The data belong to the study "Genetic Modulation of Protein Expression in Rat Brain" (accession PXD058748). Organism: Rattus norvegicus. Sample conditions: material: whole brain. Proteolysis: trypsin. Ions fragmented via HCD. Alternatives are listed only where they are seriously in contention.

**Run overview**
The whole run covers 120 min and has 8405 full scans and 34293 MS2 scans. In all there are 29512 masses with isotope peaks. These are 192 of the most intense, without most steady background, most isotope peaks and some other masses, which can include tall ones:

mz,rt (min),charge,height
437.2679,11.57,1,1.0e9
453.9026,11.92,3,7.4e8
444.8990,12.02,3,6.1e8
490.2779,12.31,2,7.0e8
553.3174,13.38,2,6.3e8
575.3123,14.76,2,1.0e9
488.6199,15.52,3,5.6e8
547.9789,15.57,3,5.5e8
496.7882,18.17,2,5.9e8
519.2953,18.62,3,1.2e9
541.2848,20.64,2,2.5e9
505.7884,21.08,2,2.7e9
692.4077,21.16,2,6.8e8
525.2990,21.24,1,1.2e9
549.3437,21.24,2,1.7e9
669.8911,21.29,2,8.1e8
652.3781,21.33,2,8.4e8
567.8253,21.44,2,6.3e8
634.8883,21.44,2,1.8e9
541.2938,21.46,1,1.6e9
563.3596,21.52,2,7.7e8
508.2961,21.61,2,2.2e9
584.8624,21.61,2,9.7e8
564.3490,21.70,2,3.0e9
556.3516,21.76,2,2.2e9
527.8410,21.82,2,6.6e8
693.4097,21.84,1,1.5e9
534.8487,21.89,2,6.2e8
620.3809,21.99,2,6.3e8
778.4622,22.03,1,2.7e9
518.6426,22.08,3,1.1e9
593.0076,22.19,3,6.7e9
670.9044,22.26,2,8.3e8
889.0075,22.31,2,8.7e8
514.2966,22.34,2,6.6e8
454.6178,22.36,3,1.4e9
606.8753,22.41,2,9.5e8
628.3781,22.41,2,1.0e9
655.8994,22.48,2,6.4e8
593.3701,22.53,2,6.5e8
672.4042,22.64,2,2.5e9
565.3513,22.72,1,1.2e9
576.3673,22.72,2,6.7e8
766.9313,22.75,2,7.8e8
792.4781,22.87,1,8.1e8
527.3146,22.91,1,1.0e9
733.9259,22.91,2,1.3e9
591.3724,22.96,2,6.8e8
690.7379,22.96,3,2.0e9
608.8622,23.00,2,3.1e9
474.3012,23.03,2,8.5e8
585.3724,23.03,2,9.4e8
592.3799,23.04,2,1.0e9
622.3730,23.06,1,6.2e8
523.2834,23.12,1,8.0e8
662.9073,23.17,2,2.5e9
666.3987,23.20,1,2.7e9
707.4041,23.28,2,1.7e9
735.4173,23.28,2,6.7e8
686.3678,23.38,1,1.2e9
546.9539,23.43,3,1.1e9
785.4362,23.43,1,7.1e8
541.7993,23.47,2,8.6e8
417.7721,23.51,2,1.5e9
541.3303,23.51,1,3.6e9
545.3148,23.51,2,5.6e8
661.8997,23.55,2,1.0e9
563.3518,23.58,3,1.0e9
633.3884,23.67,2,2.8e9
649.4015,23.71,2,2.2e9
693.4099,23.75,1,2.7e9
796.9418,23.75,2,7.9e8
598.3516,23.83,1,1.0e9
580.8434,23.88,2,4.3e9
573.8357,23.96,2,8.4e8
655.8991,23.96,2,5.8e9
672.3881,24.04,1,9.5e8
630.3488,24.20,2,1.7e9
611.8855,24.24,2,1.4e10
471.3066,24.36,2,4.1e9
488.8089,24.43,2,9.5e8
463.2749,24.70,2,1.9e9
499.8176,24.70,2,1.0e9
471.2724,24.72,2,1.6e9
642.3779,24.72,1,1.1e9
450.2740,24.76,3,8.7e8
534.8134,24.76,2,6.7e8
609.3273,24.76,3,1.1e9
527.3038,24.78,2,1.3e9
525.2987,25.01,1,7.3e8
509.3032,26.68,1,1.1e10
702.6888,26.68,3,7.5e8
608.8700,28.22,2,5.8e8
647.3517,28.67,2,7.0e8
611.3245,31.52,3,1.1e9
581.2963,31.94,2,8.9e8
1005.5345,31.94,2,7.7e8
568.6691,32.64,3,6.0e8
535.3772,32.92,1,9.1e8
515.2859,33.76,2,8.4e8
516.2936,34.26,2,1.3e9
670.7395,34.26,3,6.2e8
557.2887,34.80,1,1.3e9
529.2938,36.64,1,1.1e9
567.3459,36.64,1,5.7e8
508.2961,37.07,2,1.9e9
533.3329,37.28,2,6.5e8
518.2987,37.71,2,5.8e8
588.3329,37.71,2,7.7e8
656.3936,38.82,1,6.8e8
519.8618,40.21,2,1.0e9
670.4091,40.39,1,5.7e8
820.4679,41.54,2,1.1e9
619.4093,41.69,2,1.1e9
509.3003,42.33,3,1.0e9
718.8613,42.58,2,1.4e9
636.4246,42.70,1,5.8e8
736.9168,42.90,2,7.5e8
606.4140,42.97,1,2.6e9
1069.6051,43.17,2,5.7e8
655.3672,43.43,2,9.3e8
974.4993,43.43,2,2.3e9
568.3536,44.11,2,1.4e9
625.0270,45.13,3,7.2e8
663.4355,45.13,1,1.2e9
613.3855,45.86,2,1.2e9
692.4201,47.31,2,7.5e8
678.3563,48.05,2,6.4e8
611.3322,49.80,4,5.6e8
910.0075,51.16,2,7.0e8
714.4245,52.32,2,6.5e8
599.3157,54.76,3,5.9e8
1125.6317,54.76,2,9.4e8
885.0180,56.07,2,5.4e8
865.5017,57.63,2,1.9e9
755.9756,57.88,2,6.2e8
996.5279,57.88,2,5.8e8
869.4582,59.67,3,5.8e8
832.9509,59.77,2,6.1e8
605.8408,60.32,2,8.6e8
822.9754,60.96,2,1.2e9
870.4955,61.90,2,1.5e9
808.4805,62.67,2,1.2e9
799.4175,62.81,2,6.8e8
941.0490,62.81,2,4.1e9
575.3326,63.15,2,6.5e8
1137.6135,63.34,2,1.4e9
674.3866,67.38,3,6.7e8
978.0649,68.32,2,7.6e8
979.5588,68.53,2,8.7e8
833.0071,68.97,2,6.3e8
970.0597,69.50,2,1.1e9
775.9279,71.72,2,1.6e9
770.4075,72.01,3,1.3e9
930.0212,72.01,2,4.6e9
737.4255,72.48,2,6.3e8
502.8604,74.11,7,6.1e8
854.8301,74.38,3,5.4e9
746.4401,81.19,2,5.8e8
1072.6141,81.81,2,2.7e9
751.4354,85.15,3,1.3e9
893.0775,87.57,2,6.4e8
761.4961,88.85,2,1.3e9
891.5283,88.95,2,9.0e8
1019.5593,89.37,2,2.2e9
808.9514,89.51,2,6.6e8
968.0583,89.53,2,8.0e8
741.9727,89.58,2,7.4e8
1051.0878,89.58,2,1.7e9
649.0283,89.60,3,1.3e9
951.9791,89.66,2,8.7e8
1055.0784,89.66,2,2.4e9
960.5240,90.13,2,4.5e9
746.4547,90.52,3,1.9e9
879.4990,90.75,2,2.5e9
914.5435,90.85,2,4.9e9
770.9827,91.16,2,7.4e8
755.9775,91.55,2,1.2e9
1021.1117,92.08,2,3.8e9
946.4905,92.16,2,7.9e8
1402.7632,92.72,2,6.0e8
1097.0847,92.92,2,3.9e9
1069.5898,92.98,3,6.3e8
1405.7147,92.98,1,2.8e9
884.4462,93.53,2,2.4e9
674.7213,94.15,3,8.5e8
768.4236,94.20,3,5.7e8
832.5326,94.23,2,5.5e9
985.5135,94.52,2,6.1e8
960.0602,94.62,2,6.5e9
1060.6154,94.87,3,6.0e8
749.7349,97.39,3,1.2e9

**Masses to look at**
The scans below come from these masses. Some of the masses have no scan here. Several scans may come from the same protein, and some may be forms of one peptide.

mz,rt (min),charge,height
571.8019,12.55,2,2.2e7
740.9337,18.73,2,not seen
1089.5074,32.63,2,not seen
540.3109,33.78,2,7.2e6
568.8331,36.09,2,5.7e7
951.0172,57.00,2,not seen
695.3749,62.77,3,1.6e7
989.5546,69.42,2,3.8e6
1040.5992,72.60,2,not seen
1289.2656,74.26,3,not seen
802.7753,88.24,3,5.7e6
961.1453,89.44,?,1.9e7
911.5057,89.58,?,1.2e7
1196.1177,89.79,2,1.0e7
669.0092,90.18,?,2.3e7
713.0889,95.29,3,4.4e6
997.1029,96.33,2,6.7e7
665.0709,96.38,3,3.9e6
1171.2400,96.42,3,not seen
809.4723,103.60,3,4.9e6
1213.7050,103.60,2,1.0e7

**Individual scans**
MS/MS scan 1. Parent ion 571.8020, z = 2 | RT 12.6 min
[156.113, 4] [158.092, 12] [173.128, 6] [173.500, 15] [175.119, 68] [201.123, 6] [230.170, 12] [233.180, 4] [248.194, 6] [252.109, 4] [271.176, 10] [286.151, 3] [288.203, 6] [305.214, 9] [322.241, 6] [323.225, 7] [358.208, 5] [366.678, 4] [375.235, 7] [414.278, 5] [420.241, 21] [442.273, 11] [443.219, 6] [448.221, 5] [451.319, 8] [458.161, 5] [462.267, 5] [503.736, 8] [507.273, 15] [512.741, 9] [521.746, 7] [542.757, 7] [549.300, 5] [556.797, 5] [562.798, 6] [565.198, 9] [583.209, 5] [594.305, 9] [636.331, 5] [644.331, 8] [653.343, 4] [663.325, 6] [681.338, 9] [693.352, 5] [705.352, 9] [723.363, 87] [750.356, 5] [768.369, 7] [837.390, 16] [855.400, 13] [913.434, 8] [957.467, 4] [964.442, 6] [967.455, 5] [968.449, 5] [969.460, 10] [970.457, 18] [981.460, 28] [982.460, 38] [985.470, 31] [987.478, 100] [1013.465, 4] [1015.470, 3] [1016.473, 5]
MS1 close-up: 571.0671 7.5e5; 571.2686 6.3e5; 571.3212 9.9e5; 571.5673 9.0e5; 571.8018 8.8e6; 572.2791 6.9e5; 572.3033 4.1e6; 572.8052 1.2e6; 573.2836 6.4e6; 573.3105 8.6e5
Fragment assignments:
m/z 175.119: y_1 +R
m/z 288.203: y_2 +L
m/z 375.235: y_3 +S
m/z 462.267: y_4 +S
m/z 549.300: y_5 +S
m/z 636.331: y_6 +S
m/z 723.363: y_7 +S
m/z 420.241: b_1 +(+304.21)-D
m/z 507.273: b_2 +S
m/z 594.305: b_3 +S
m/z 681.338: b_4 +S
m/z 768.369: b_5 +S
m/z 855.400: b_6 +S
m/z 158.092: y_1-17
m/z 271.176: y_2-17
m/z 358.208: y_3-17
m/z 705.352: y_7-18
m/z 663.325: b_4-18
m/z 750.356: b_5-18
m/z 837.390: b_6-18
m/z 653.343: a_4
m/z 562.798: p-18^2+
m/z 173.128: SL-28 internal
m/z 201.123: SL internal
m/z 305.214: tag ion
Putative peptide: (+304.21)-DSSSSSLR, probability 0.99
Protein: Protein piccolo (Pclo, Q9JKS6)

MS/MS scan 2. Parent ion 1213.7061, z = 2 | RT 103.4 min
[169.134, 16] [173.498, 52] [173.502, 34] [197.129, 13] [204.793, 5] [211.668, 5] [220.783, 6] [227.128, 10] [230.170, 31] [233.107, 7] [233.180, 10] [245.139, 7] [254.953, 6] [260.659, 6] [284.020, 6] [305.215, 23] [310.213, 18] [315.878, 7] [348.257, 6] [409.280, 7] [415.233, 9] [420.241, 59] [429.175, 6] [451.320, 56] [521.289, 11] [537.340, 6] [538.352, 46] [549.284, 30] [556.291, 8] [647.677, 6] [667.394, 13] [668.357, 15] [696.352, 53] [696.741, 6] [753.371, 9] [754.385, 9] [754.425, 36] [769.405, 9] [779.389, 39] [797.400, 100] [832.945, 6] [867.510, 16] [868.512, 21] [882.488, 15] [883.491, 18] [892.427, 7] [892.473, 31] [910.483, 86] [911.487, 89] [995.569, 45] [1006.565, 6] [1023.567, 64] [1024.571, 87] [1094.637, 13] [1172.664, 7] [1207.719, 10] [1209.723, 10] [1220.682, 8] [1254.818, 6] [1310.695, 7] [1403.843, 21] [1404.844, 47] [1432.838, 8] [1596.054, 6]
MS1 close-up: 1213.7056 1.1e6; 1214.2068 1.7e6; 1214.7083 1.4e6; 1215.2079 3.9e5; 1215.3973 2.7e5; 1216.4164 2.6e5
Fragment assignments:
m/z 451.320: y_1 +K(+304.21)
m/z 538.352: y_2 +S
m/z 667.394: y_3 +E
m/z 754.425: y_4 +S
m/z 867.510: y_5 +L
m/z 995.569: y_7 +GA
m/z 1094.637: y_8 +V
m/z 1207.719: y_9 +L
m/z 1403.843: y_11 +PV
m/z 420.241: b_1 +(+304.21)-D
m/z 549.284: b_2 +E
m/z 696.352: b_3 +F
m/z 797.400: b_4 +T
m/z 910.483: b_5 +I
m/z 1023.567: b_6 +I
m/z 779.389: b_4-18
m/z 892.473: b_5-18
m/z 521.289: a_2
m/z 668.357: a_3
m/z 769.405: a_4
m/z 882.488: a_5
m/z 169.134: PV-28 internal
m/z 197.129: PV internal
m/z 310.213: IPV internal
m/z 409.280: PVLV internal
m/z 537.340: PVLVGA internal
m/z 305.215: tag ion
m/z 911.487: b_5 13C
Putative peptide: (+304.21)-DEFTIIPVLVGALSESK(+304.21), probability 0.99
Protein: Protein MEMO1 (Memo1, Q4QQR9)

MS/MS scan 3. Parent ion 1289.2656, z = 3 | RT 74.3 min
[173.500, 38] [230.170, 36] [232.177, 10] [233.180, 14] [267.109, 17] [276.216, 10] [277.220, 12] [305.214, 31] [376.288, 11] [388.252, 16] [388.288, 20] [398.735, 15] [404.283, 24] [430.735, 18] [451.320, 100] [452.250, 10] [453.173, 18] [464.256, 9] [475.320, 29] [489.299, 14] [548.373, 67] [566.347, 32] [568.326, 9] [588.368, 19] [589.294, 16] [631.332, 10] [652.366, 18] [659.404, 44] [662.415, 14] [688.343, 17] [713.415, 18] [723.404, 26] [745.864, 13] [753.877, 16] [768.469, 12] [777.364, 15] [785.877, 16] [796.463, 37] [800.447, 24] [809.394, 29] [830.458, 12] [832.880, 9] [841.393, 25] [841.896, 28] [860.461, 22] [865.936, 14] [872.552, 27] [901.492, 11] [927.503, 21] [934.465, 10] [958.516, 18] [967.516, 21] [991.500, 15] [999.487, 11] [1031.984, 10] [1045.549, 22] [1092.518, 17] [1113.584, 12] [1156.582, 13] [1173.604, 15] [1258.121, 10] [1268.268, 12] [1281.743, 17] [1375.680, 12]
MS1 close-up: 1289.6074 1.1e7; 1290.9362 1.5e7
Fragment assignments:
m/z 451.320: y_1 +K(+304.21)
m/z 566.347: y_2 +D
m/z 713.415: y_3 +F
m/z 800.447: y_4 +S
m/z 901.492: y_5 +T
m/z 958.516: y_6 +G
m/z 1045.549: y_7 +S
m/z 1173.604: y_8 +Q
m/z 452.250: b_1 +(+304.21)-M(+15.99)
m/z 652.366: b_3 +TV
m/z 723.404: b_4 +A
m/z 860.461: b_5 +H
m/z 430.735: b_5^2+
m/z 991.500: b_6 +M
m/z 589.294: b_7^2+ +W
m/z 777.364: b_10^2+ +FDN
m/z 841.393: b_11^2+ +Q
m/z 1156.582: y_8-17
m/z 489.299: b_2-64
m/z 588.368: b_3-64
m/z 659.404: b_4-64
m/z 796.463: b_5-64
m/z 927.503: b_6-64
m/z 1113.584: b_7-64
m/z 1375.680: b_9-64
m/z 832.880: b_11-17^2+
m/z 453.173: HEAD internal
m/z 305.214: tag ion
m/z 841.896: b_11^2+ 13C
Putative peptide: (+304.21)-M(+15.99)TVAHMWFDNQIHEADTTEDQSGTSFDK(+304.21), probability 0.99
Protein: Sodium/potassium-transporting ATPase subunit alpha-3 (Atp1a3, P06687)

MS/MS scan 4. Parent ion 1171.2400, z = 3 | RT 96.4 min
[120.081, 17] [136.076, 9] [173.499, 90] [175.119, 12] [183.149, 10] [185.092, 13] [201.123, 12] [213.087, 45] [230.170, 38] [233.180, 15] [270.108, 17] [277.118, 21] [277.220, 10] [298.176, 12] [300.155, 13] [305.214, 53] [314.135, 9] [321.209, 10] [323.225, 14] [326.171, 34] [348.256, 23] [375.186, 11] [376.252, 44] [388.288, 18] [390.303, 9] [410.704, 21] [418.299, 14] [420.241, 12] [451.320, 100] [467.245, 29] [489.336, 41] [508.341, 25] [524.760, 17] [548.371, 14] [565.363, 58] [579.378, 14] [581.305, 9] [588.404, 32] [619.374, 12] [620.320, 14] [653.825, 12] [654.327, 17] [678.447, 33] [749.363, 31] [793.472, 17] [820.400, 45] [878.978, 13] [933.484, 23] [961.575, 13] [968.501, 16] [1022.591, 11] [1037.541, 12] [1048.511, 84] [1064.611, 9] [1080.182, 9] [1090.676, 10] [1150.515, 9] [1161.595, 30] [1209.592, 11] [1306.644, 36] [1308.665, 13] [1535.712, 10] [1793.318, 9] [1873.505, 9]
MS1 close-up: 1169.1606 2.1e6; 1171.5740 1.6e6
Fragment assignments:
m/z 451.320: y_1 +K(+304.21)
m/z 508.341: y_2 +G
m/z 565.363: y_3 +G
m/z 678.447: y_4 +L
m/z 793.472: y_5 +D
m/z 1037.541: y_7 +DE
m/z 1209.592: y_9 +GD
m/z 1306.644: y_10 +P
m/z 653.825: y_10^2+
m/z 1535.712: y_13 +GGD
m/z 420.241: b_1 +(+304.21)-D
m/z 620.320: b_3 +AE
m/z 749.363: b_4 +E
m/z 820.400: b_5 +A
m/z 933.484: b_6 +L
m/z 1048.511: b_7 +D
m/z 1161.595: b_8 +I
m/z 1308.665: b_9 +F
m/z 185.092: PD-28 internal
m/z 213.087: PD internal
m/z 270.108: GDP internal
m/z 277.118: FE internal
m/z 300.155: ALD internal
m/z 314.135: TPD internal
m/z 326.171: PDL internal
m/z 120.081: imm(F)
m/z 305.214: tag ion
m/z 654.327: y_10^2+ 13C
Putative peptide: (+304.21)-DAEEALDIFETPDLIGGDPGDDEDLGGK(+304.21), probability 0.99
Protein: Voltage-gated potassium channel KCNC2 (Kcnc2, P22462)

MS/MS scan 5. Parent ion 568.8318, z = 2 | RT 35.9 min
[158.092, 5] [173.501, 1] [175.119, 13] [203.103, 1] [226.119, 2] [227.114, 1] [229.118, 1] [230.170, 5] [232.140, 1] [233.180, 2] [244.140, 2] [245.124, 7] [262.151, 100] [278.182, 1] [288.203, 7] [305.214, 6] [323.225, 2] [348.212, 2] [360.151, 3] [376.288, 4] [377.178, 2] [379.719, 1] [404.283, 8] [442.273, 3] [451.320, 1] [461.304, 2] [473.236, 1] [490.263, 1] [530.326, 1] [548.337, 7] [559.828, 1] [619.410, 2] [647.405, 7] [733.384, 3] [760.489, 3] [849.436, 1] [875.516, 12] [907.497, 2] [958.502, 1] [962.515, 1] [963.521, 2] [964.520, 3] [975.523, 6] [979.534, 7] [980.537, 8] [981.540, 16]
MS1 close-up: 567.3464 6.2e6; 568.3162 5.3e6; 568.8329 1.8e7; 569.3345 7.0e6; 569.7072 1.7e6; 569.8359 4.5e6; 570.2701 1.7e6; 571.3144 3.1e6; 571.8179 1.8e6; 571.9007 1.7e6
Fragment assignments:
m/z 175.119: y_1 +R
m/z 262.151: y_2 +S
m/z 377.178: y_3 +D
m/z 490.263: y_4 +L
m/z 733.384: y_7 +GSV
m/z 404.283: b_1 +(+304.21)-V
m/z 461.304: b_2 +G
m/z 548.337: b_3 +S
m/z 647.405: b_4 +V
m/z 760.489: b_5 +L
m/z 875.516: b_6 +D
m/z 158.092: y_1-17
m/z 244.140: y_2-18
m/z 245.124: y_2-17
m/z 360.151: y_3-17
m/z 473.236: y_4-17
m/z 530.326: b_3-18
m/z 376.288: a_1
m/z 619.410: a_4
m/z 559.828: p-18^2+
m/z 229.118: LD internal
m/z 305.214: tag ion
Putative peptide: (+304.21)-VGSVLDSR, probability 0.99
Protein: Dmx-like 2 (Dmxl2, F1M3W5)

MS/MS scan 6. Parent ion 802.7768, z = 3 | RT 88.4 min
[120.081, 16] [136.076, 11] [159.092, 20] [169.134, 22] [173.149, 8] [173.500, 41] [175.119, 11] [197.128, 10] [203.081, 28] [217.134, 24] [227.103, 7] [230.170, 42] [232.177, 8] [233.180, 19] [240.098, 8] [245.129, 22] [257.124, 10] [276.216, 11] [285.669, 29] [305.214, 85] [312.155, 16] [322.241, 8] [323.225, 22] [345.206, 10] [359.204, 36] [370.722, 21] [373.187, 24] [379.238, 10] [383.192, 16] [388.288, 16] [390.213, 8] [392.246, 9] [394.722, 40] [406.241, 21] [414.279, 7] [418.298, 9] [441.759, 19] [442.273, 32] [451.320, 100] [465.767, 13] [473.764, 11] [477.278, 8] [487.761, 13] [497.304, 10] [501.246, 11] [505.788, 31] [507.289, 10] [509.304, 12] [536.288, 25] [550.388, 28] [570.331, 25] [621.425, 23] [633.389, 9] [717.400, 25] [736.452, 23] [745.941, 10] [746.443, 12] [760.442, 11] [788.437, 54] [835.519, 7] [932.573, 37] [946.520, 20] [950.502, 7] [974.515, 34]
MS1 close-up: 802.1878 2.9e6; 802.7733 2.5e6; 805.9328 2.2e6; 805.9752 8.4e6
Fragment assignments:
m/z 451.320: y_1 +K(+304.21)
m/z 550.388: y_2 +V
m/z 621.425: y_3 +A
m/z 736.452: y_4 +D
m/z 835.519: y_5 +V
m/z 932.573: y_6 +P
m/z 442.273: b_1 +(+304.21)-H
m/z 570.331: b_2 +Q
m/z 285.669: b_2^2+
m/z 717.400: b_3 +F
m/z 359.204: b_3^2+
m/z 788.437: b_4 +A
m/z 394.722: b_4^2+
m/z 974.515: b_5 +W
m/z 487.761: b_5^2+
m/z 536.288: b_6^2+ +P
m/z 414.279: a_1
m/z 760.442: a_4
m/z 946.520: a_5
m/z 169.134: PV-28 internal
m/z 197.128: PV internal
m/z 217.134: PF-28 internal
m/z 245.129: PF internal
m/z 257.124: QQ internal
m/z 312.155: PVD internal
m/z 373.187: PFQ internal
m/z 383.192: PVDA internal
m/z 501.246: PFQQ internal
m/z 120.081: imm(F)
m/z 159.092: imm(W)
m/z 305.214: tag ion
Putative peptide: (+304.21)-HQFAWPFQQPVDAVK(+304.21), probability 0.99
Protein: Bromodomain containing 4 (Brd4, D3ZGX8)

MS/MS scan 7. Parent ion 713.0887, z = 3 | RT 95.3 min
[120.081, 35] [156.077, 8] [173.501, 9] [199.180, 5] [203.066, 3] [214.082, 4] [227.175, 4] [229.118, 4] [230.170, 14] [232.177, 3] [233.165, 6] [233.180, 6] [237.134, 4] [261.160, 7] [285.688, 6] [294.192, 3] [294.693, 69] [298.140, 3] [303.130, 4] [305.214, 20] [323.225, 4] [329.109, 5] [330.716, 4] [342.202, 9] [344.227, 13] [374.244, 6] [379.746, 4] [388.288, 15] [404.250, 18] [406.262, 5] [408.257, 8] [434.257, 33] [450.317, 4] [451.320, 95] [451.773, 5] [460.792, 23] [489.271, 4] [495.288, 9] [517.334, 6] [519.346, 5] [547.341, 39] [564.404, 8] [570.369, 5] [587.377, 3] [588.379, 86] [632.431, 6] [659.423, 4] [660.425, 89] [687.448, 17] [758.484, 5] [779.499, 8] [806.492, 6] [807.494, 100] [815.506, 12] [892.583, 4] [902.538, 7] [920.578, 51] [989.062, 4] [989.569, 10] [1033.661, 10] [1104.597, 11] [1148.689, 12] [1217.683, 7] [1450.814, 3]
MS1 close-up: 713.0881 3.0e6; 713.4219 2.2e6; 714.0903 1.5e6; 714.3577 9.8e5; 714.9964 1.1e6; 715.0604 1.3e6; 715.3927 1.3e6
Fragment assignments:
m/z 451.320: y_1 +K(+304.21)
m/z 588.379: y_2 +H
m/z 294.693: y_2^2+
m/z 687.448: y_3 +V
m/z 344.227: y_3^2+
m/z 758.484: y_4 +A
m/z 379.746: y_4^2+
m/z 815.506: y_5 +G
m/z 408.257: y_5^2+
m/z 902.538: y_6 +S
m/z 451.773: y_6^2+
m/z 989.569: y_7 +S
m/z 495.288: y_7^2+
m/z 1104.597: y_8 +D
m/z 1217.683: y_9 +L
m/z 434.257: b_1 +(+304.21)-E
m/z 547.341: b_2 +L
m/z 660.425: b_3 +L
m/z 807.494: b_4 +F
m/z 920.578: b_5 +L
m/z 1033.661: b_6 +L
m/z 1148.689: b_7 +D
m/z 1450.814: b_11
m/z 570.369: y_2-18
m/z 406.262: a_1
m/z 519.346: a_2
m/z 632.431: a_3
m/z 779.499: a_4
m/z 892.583: a_5
m/z 199.180: LL-28 internal
m/z 203.066: DS internal
m/z 227.175: LL internal
m/z 229.118: LD internal
m/z 233.165: LF-28 internal
m/z 237.134: VH internal
m/z 261.160: LF internal
m/z 303.130: SSGA internal
m/z 342.202: LLD internal
m/z 374.244: LLF internal
m/z 489.271: FLLD internal
m/z 120.081: imm(F)
m/z 305.214: tag ion
Putative peptide: (+304.21)-ELLFLLDSSGAVHK(+304.21), probability 0.99
Protein: von Willebrand factor A domain containing 5B2 (Vwa5b2, D4A7U5)

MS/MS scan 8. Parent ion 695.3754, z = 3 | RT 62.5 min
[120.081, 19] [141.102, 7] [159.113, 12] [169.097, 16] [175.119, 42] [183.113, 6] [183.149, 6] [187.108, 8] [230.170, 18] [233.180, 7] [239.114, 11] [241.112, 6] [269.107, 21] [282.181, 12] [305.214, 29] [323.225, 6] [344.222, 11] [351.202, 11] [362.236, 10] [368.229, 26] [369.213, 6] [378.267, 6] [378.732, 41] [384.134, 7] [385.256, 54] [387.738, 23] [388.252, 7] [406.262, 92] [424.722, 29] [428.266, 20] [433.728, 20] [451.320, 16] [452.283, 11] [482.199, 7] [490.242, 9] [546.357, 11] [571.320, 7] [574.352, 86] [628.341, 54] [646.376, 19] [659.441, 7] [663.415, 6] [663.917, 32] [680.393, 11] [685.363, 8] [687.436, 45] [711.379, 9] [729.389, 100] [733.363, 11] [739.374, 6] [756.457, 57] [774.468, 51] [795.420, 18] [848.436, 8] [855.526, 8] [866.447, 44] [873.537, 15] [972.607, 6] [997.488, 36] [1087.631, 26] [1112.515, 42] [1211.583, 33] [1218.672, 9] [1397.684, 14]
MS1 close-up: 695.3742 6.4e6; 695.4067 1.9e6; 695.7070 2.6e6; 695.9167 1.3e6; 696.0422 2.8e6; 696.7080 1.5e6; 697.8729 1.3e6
Fragment assignments:
m/z 175.119: y_1 +R
m/z 385.256: y_3 +PL
m/z 571.320: y_5 +GE
m/z 628.341: y_6 +G
m/z 729.389: y_7 +T
m/z 866.447: y_8 +H
m/z 433.728: y_8^2+
m/z 997.488: y_9 +M
m/z 1112.515: y_10 +D
m/z 1211.583: y_11 +V
m/z 1397.684: y_13 +SV
m/z 406.262: b_1 +(+304.21)-T
m/z 574.352: b_3 +PA
m/z 687.436: b_4 +L
m/z 774.468: b_5 +S
m/z 873.537: b_6 +V
m/z 972.607: b_7 +V
m/z 1087.631: b_8 +D
m/z 1218.672: b_9 +M
m/z 368.229: y_3-17
m/z 711.379: y_7-18
m/z 848.436: y_8-18
m/z 424.722: y_8-18^2+
m/z 490.242: y_9-18^2+
m/z 756.457: b_5-18
m/z 855.526: b_6-18
m/z 378.267: a_1
m/z 546.357: a_3
m/z 659.441: a_4
m/z 141.102: PA-28 internal
m/z 159.113: SV-28 internal
m/z 169.097: PA internal
m/z 187.108: SV internal
m/z 239.114: HT internal
m/z 241.112: MH-28 internal
m/z 269.107: MH internal
m/z 282.181: PAL internal
m/z 369.213: PALS internal
m/z 384.134: DMH internal
m/z 305.214: tag ion
Putative peptide: (+304.21)-TPALSVVDMHTGGEPLR, probability 0.99
Protein: trans-L-3-hydroxyproline dehydratase (L3hypdh, A6HC29)

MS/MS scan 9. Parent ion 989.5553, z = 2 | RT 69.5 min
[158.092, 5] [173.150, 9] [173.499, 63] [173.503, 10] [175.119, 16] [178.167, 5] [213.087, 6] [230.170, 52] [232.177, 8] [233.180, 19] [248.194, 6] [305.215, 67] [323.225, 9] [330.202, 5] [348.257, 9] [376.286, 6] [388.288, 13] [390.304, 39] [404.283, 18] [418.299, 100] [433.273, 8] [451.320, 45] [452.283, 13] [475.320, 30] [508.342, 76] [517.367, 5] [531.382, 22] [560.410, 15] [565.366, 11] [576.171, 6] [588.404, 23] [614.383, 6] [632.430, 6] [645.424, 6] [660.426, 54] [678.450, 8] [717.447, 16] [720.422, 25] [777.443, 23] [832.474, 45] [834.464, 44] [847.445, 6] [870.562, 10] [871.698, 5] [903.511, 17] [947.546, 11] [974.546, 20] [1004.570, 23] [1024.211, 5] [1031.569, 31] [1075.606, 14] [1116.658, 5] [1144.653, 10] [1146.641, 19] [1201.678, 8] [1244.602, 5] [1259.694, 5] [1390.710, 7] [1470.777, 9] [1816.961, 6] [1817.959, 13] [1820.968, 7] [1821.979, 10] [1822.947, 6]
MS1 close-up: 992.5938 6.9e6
Fragment assignments:
m/z 451.320: y_1 +K(+304.21)
m/z 508.342: y_2 +G
m/z 720.422: y_4 +PD
m/z 777.443: y_5 +G
m/z 834.464: y_6 +G
m/z 947.546: y_7 +L
m/z 1004.570: y_8 +G
m/z 1075.606: y_9 +A
m/z 1146.641: y_10 +A
m/z 1390.710: y_12 +ED
m/z 418.299: b_1 +(+304.21)-L
m/z 475.320: b_2 +G
m/z 588.404: b_3 +I
m/z 717.447: b_4 +E
m/z 832.474: b_5 +D
m/z 903.511: b_6 +A
m/z 974.546: b_7 +A
m/z 1031.569: b_8 +G
m/z 1144.653: b_9 +L
m/z 1201.678: b_10 +G
m/z 1470.777: b_13 +GPD
m/z 390.304: a_1
m/z 560.410: a_3
m/z 1116.658: a_9
m/z 213.087: PD internal
m/z 305.215: tag ion
Putative peptide: (+304.21)-LGIEDAAGLGGPDGK(+304.21), probability 0.99
Protein: Voltage-gated potassium channel KCNC2 (Kcnc2, P22462)

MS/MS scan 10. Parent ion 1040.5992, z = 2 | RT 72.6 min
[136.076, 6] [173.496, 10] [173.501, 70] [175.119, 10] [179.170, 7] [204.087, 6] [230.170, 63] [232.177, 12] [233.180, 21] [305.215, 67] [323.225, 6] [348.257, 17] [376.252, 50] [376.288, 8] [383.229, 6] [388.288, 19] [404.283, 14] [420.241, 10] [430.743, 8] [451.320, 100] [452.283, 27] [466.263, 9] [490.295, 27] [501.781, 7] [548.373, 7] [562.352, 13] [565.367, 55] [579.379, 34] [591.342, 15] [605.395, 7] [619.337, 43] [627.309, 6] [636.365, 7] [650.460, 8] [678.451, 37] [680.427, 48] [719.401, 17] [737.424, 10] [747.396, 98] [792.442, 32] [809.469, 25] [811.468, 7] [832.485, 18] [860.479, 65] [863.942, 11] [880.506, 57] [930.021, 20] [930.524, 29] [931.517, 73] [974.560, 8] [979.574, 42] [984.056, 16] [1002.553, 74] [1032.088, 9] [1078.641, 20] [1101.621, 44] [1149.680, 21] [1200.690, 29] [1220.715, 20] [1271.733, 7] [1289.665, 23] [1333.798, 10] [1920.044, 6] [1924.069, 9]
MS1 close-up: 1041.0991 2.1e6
Fragment assignments:
m/z 451.320: y_1 +K(+304.21)
m/z 579.379: y_2 +Q
m/z 680.427: y_3 +T
m/z 809.469: y_4 +E
m/z 880.506: y_5 +A
m/z 979.574: y_6 +V
m/z 1078.641: y_7 +V
m/z 1149.680: y_8 +A
m/z 1220.715: y_9 +A
m/z 1333.798: y_10 +L
m/z 376.252: b_1 +(+304.21)-A
m/z 490.295: b_2 +N
m/z 619.337: b_3 +E
m/z 747.396: b_4 +Q
m/z 860.479: b_5 +L
m/z 931.517: b_6 +A
m/z 1002.553: b_7 +A
m/z 1101.621: b_8 +V
m/z 1200.690: b_9 +V
m/z 1271.733: b_10 +A
m/z 562.352: y_2-17
m/z 792.442: y_4-17
m/z 348.257: a_1
m/z 591.342: a_3
m/z 719.401: a_4
m/z 832.485: a_5
m/z 974.560: a_7
m/z 1032.088: p-17^2+
m/z 305.215: tag ion
Putative peptide: (+304.21)-ANEQLAAVVAETQK(+304.21), probability 0.99
Protein: Arginase-1 (Arg1, P07824)

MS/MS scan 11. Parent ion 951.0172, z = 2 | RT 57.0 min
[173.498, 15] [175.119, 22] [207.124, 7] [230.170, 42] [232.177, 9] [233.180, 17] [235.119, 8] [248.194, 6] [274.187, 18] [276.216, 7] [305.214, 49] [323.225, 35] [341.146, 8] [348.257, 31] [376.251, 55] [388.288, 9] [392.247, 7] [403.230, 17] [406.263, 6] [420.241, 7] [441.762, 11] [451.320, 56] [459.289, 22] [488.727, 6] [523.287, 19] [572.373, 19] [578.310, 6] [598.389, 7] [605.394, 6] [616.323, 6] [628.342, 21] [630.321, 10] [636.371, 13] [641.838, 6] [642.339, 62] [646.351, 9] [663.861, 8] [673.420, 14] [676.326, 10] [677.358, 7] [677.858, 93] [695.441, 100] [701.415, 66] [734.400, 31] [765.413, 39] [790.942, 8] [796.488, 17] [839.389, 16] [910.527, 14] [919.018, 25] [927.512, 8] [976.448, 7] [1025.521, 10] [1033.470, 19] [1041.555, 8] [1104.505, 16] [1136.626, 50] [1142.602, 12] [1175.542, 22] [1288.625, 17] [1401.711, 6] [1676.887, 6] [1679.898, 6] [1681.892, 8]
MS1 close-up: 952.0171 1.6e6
Fragment assignments:
m/z 451.320: y_1 +K(+304.21)
m/z 598.389: y_2 +F
m/z 695.441: y_3 +P
m/z 796.488: y_4 +T
m/z 910.527: y_5 +N
m/z 1136.626: y_7 +PE
m/z 376.251: b_1 +(+304.21)-A
m/z 523.287: b_2 +M(+15.99)
m/z 636.371: b_3 +L
m/z 765.413: b_4 +E
m/z 459.289: b_2-64
m/z 572.373: b_3-64
m/z 701.415: b_4-64
m/z 927.512: b_6-64
m/z 1041.555: b_7-64
m/z 1142.602: b_8-64
m/z 348.257: a_1
m/z 919.018: p-64^2+
m/z 341.146: PEN internal
m/z 305.214: tag ion
Putative peptide: (+304.21)-AM(+15.99)LEPENTPFK(+304.21), probability 0.99
Protein: Dmx-like 2 (Dmxl2, F1M3W5)

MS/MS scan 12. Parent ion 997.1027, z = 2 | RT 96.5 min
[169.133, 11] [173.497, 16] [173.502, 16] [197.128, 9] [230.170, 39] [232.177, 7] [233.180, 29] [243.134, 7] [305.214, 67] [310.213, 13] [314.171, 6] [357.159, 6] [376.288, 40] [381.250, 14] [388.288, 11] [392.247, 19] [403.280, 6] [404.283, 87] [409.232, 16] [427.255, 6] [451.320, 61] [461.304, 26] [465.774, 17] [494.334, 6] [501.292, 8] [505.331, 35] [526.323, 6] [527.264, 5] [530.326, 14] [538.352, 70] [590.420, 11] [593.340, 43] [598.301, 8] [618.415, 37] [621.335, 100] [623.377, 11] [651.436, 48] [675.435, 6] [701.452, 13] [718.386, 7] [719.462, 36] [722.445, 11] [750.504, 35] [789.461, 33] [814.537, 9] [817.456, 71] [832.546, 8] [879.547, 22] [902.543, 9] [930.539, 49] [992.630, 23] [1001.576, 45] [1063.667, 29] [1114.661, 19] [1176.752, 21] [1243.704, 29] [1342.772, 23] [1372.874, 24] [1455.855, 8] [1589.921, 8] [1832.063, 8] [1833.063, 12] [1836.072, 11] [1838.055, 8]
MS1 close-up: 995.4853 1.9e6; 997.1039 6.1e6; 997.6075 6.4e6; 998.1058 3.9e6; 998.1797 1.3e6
Fragment assignments:
m/z 451.320: y_1 +K(+304.21)
m/z 538.352: y_2 +S
m/z 651.436: y_3 +L
m/z 750.504: y_4 +V
m/z 879.547: y_5 +E
m/z 992.630: y_6 +L
m/z 1063.667: y_7 +A
m/z 1176.752: y_8 +L
m/z 1372.874: y_10 +PV
m/z 1589.921: y_12 +GC(+57.02)
m/z 404.283: b_1 +(+304.21)-V
m/z 461.304: b_2 +G
m/z 621.335: b_3 +C(+57.02)
m/z 718.386: b_4 +P
m/z 817.456: b_5 +V
m/z 930.539: b_6 +L
m/z 1001.576: b_7 +A
m/z 1114.661: b_8 +L
m/z 1243.704: b_9 +E
m/z 1342.772: b_10 +V
m/z 1455.855: b_11 +L
m/z 376.288: a_1
m/z 593.340: a_3
m/z 789.461: a_5
m/z 902.543: a_6
m/z 169.133: PV-28 internal
m/z 197.128: PV internal
m/z 243.134: LE internal
m/z 310.213: PVL internal
m/z 314.171: ALE internal
m/z 357.159: C(+57.02)PV internal
m/z 381.250: PVLA internal
m/z 427.255: LALE internal
m/z 494.334: PVLAL internal
m/z 623.377: PVLALE internal
m/z 305.214: tag ion
Putative peptide: (+304.21)-VGC(+57.02)PVLALEVLSK(+304.21), probability 0.99
Protein: Dmx-like 2 (Dmxl2, F1M3W5)

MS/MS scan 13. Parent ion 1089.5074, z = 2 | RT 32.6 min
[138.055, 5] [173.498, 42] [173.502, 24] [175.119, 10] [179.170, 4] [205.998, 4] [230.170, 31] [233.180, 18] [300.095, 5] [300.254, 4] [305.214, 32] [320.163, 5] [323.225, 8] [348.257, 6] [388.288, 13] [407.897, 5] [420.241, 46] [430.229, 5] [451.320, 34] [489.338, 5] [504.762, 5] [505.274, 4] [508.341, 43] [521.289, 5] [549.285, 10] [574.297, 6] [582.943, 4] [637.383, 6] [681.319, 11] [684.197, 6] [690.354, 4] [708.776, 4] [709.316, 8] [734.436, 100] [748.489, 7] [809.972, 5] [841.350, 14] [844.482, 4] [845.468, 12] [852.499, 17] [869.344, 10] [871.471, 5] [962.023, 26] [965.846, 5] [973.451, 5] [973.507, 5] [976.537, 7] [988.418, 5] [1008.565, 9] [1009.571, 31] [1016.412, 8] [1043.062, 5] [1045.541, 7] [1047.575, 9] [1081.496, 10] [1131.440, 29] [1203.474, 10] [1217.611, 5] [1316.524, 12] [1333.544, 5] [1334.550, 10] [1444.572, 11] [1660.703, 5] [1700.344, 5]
Fragment assignments:
m/z 451.320: y_1 +K(+304.21)
m/z 508.341: y_2 +G
m/z 637.383: y_3 +E
m/z 734.436: y_4 +P
m/z 976.537: y_6 +NQ
m/z 1047.575: y_7 +A
m/z 420.241: b_1 +(+304.21)-D
m/z 549.285: b_2 +E
m/z 709.316: b_3 +C(+57.02)
m/z 869.344: b_4 +C(+57.02)
m/z 1016.412: b_5 +F
m/z 1131.440: b_6 +D
m/z 1316.524: b_8 +AN
m/z 1444.572: b_9 +Q
m/z 844.482: y_5-18
m/z 845.468: y_5-17
m/z 521.289: a_2
m/z 681.319: a_3
m/z 841.350: a_4
m/z 988.418: a_5
m/z 305.214: tag ion
Putative peptide: (+304.21)-DEC(+57.02)C(+57.02)FDANQPEGK(+304.21), probability 0.99
Protein: Disintegrin and metalloproteinase domain-containing protein 10 (Adam10, Q10743)

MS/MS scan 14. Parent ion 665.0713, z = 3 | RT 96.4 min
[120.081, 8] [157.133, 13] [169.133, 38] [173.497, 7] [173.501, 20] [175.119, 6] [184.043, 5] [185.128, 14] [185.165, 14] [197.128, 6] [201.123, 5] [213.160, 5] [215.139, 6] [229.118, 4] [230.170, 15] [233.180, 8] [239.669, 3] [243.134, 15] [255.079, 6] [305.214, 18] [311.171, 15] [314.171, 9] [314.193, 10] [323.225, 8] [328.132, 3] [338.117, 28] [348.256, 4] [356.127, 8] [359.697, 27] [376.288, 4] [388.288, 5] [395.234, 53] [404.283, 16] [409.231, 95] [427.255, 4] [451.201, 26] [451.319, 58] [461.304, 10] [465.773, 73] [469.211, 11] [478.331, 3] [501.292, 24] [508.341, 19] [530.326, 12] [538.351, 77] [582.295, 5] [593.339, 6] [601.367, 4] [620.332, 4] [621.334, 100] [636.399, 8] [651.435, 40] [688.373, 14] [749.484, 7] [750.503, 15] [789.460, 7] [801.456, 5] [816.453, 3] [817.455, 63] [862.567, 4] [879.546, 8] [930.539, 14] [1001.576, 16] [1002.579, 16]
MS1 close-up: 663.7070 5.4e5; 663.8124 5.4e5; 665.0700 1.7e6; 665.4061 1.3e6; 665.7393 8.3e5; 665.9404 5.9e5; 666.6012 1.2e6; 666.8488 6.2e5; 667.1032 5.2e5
Same neutral mass as scan 12, in a different charge state and at about the same time. Shared peaks include that scan's b_5, b_6, b_7, y_1, y_2, y_3, y_4 and y_5.
Fragment assignments:
m/z 451.319: y_1 +K(+304.21)
m/z 538.351: y_2 +S
m/z 651.435: y_3 +L
m/z 750.503: y_4 +V
m/z 879.546: y_5 +E
m/z 404.283: b_1 +(+304.21)-V
m/z 461.304: b_2 +G
m/z 621.334: b_3 +C(+57.02)
m/z 817.455: b_5 +PV
m/z 930.539: b_6 +L
m/z 1001.576: b_7 +A
m/z 376.288: a_1
m/z 593.339: a_3
m/z 789.460: a_5
m/z 314.171: ALE internal
m/z 427.255: LALE internal
m/z 305.214: tag ion
m/z 1002.579: b_7 13C
Putative peptide: (+304.21)-VGC(+57.02)PVLALEVLSK(+304.21), probability 0.99
Protein: Dmx-like 2 (Dmxl2, F1M3W5)

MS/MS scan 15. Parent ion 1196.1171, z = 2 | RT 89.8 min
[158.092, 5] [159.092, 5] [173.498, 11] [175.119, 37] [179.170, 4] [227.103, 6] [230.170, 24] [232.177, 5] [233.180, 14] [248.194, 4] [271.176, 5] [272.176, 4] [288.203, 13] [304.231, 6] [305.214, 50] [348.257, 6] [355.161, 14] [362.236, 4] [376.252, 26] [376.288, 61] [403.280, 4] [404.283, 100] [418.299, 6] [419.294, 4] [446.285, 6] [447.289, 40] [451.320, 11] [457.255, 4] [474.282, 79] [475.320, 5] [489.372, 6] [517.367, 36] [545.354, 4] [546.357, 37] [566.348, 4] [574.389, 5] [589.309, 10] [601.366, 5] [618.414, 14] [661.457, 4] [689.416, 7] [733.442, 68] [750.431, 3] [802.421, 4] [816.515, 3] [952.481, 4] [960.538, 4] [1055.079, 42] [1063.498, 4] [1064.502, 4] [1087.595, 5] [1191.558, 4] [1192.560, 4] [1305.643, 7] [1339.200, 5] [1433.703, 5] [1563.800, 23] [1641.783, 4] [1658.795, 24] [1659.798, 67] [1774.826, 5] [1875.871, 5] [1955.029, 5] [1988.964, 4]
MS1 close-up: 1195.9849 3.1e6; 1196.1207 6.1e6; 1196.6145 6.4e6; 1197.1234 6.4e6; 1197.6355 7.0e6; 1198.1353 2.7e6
Fragment assignments:
m/z 175.119: y_1 +R
m/z 288.203: y_2 +L
m/z 474.282: y_3 +W
m/z 589.309: y_4 +D
m/z 802.421: y_6 +NV
m/z 1063.498: y_8 +TC(+57.02)
m/z 1191.558: y_9 +Q
m/z 1658.795: y_13
m/z 404.283: b_1 +(+304.21)-V
m/z 517.367: b_2 +I
m/z 618.414: b_3 +T
m/z 733.442: b_4 +D
m/z 1087.595: b_7 +PEQ
m/z 158.092: y_1-17
m/z 271.176: y_2-17
m/z 457.255: y_3-17
m/z 1641.783: y_13-17
m/z 376.288: a_1
m/z 489.372: a_2
m/z 227.103: PE internal
m/z 355.161: PEQ internal
m/z 159.092: imm(W)
m/z 305.214: tag ion
m/z 1064.502: y_8 13C
m/z 1192.560: y_9 13C
Putative peptide: (+304.21)-VITDPEQLQTC(+57.02)NVDWLR, probability 0.99
Protein: D-2-hydroxyglutarate dehydrogenase, mitochondrial (D2hgdh, P84850)

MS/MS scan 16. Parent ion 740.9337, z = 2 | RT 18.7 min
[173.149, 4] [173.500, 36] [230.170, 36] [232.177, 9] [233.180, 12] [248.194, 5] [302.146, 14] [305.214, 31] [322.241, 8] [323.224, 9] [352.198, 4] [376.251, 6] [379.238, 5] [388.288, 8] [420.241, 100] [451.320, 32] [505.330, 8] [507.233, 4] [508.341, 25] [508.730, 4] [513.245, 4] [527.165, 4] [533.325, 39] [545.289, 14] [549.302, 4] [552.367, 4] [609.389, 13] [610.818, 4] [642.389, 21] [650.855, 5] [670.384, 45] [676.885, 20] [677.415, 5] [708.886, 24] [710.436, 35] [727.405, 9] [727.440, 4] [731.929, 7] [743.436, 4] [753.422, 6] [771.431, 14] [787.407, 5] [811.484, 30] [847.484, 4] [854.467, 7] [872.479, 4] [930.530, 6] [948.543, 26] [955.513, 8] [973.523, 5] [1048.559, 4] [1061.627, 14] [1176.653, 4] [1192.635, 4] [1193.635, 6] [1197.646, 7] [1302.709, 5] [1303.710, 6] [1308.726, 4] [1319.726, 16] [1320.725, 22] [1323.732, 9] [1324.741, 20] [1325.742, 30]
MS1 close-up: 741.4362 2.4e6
Fragment assignments:
m/z 451.320: y_1 +K(+304.21)
m/z 508.341: y_2 +G
m/z 609.389: y_3 +T
m/z 710.436: y_4 +T
m/z 811.484: y_5 +T
m/z 948.543: y_6 +H
m/z 1061.627: y_7 +I
m/z 420.241: b_1 +(+304.21)-D
m/z 533.325: b_2 +I
m/z 670.384: b_3 +H
m/z 771.431: b_4 +T
m/z 872.479: b_5 +T
m/z 973.523: b_6 +T
m/z 930.530: y_6-18
m/z 753.422: b_4-18
m/z 854.467: b_5-18
m/z 955.513: b_6-18
m/z 505.330: a_2
m/z 642.389: a_3
m/z 743.436: a_4
m/z 731.929: p-18^2+
m/z 352.198: IHT internal
m/z 305.214: tag ion
Putative peptide: (+304.21)-DIHTTTGK(+304.21), probability 0.99
Protein: Phosphatidylserine synthase 1 (Ptdss1, Q5PQL5)

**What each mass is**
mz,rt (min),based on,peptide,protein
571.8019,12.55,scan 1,(+304.21)-DSSSSSLR,Pclo
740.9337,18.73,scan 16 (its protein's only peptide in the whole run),(+304.21)-DIHTTTGK(+304.21),Ptdss1 (rests on one peptide)
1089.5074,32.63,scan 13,(+304.21)-DEC(+57.02)C(+57.02)FDANQPEGK(+304.21),Adam10
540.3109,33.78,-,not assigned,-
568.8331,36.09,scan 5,(+304.21)-VGSVLDSR,Dmxl2
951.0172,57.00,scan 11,(+304.21)-AM(+15.99)LEPENTPFK(+304.21),Dmxl2
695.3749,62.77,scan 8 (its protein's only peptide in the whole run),(+304.21)-TPALSVVDMHTGGEPLR,L3hypdh (rests on one peptide)
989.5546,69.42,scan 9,(+304.21)-LGIEDAAGLGGPDGK(+304.21),Kcnc2
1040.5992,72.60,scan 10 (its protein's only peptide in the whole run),(+304.21)-ANEQLAAVVAETQK(+304.21),Arg1 (rests on one peptide)
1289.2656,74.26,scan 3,(+304.21)-M(+15.99)TVAHMWFDNQIHEADTTEDQSGTSFDK(+304.21),Atp1a3
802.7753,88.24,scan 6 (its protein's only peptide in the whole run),(+304.21)-HQFAWPFQQPVDAVK(+304.21),Brd4 (rests on one peptide)
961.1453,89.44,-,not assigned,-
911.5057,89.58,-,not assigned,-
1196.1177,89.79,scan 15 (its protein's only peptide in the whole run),(+304.21)-VITDPEQLQTC(+57.02)NVDWLR,D2hgdh (rests on one peptide)
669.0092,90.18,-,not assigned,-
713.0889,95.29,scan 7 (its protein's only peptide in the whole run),(+304.21)-ELLFLLDSSGAVHK(+304.21),Vwa5b2 (rests on one peptide)
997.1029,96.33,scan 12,(+304.21)-VGC(+57.02)PVLALEVLSK(+304.21),Dmxl2
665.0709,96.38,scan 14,(+304.21)-VGC(+57.02)PVLALEVLSK(+304.21),Dmxl2
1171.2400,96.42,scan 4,(+304.21)-DAEEALDIFETPDLIGGDPGDDEDLGGK(+304.21),Kcnc2
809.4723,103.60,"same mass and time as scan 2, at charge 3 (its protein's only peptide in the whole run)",(+304.21)-DEFTIIPVLVGALSESK(+304.21),Memo1 (rests on one peptide)
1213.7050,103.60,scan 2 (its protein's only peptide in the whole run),(+304.21)-DEFTIIPVLVGALSESK(+304.21),Memo1 (rests on one peptide)

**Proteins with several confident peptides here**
- Scans 4 and 9: 2 peptides of Voltage-gated potassium channel KCNC2 (Kcnc2, P22462). These scans cover residues 161-188 and 190-204 of its 638 residues.
- Scans 5, 11, 12 and 14: 3 peptides of Dmx-like 2 (Dmxl2, F1M3W5). These scans cover residues 1133-1140, 1896-1908 and 2591-2601 of its 3056 residues.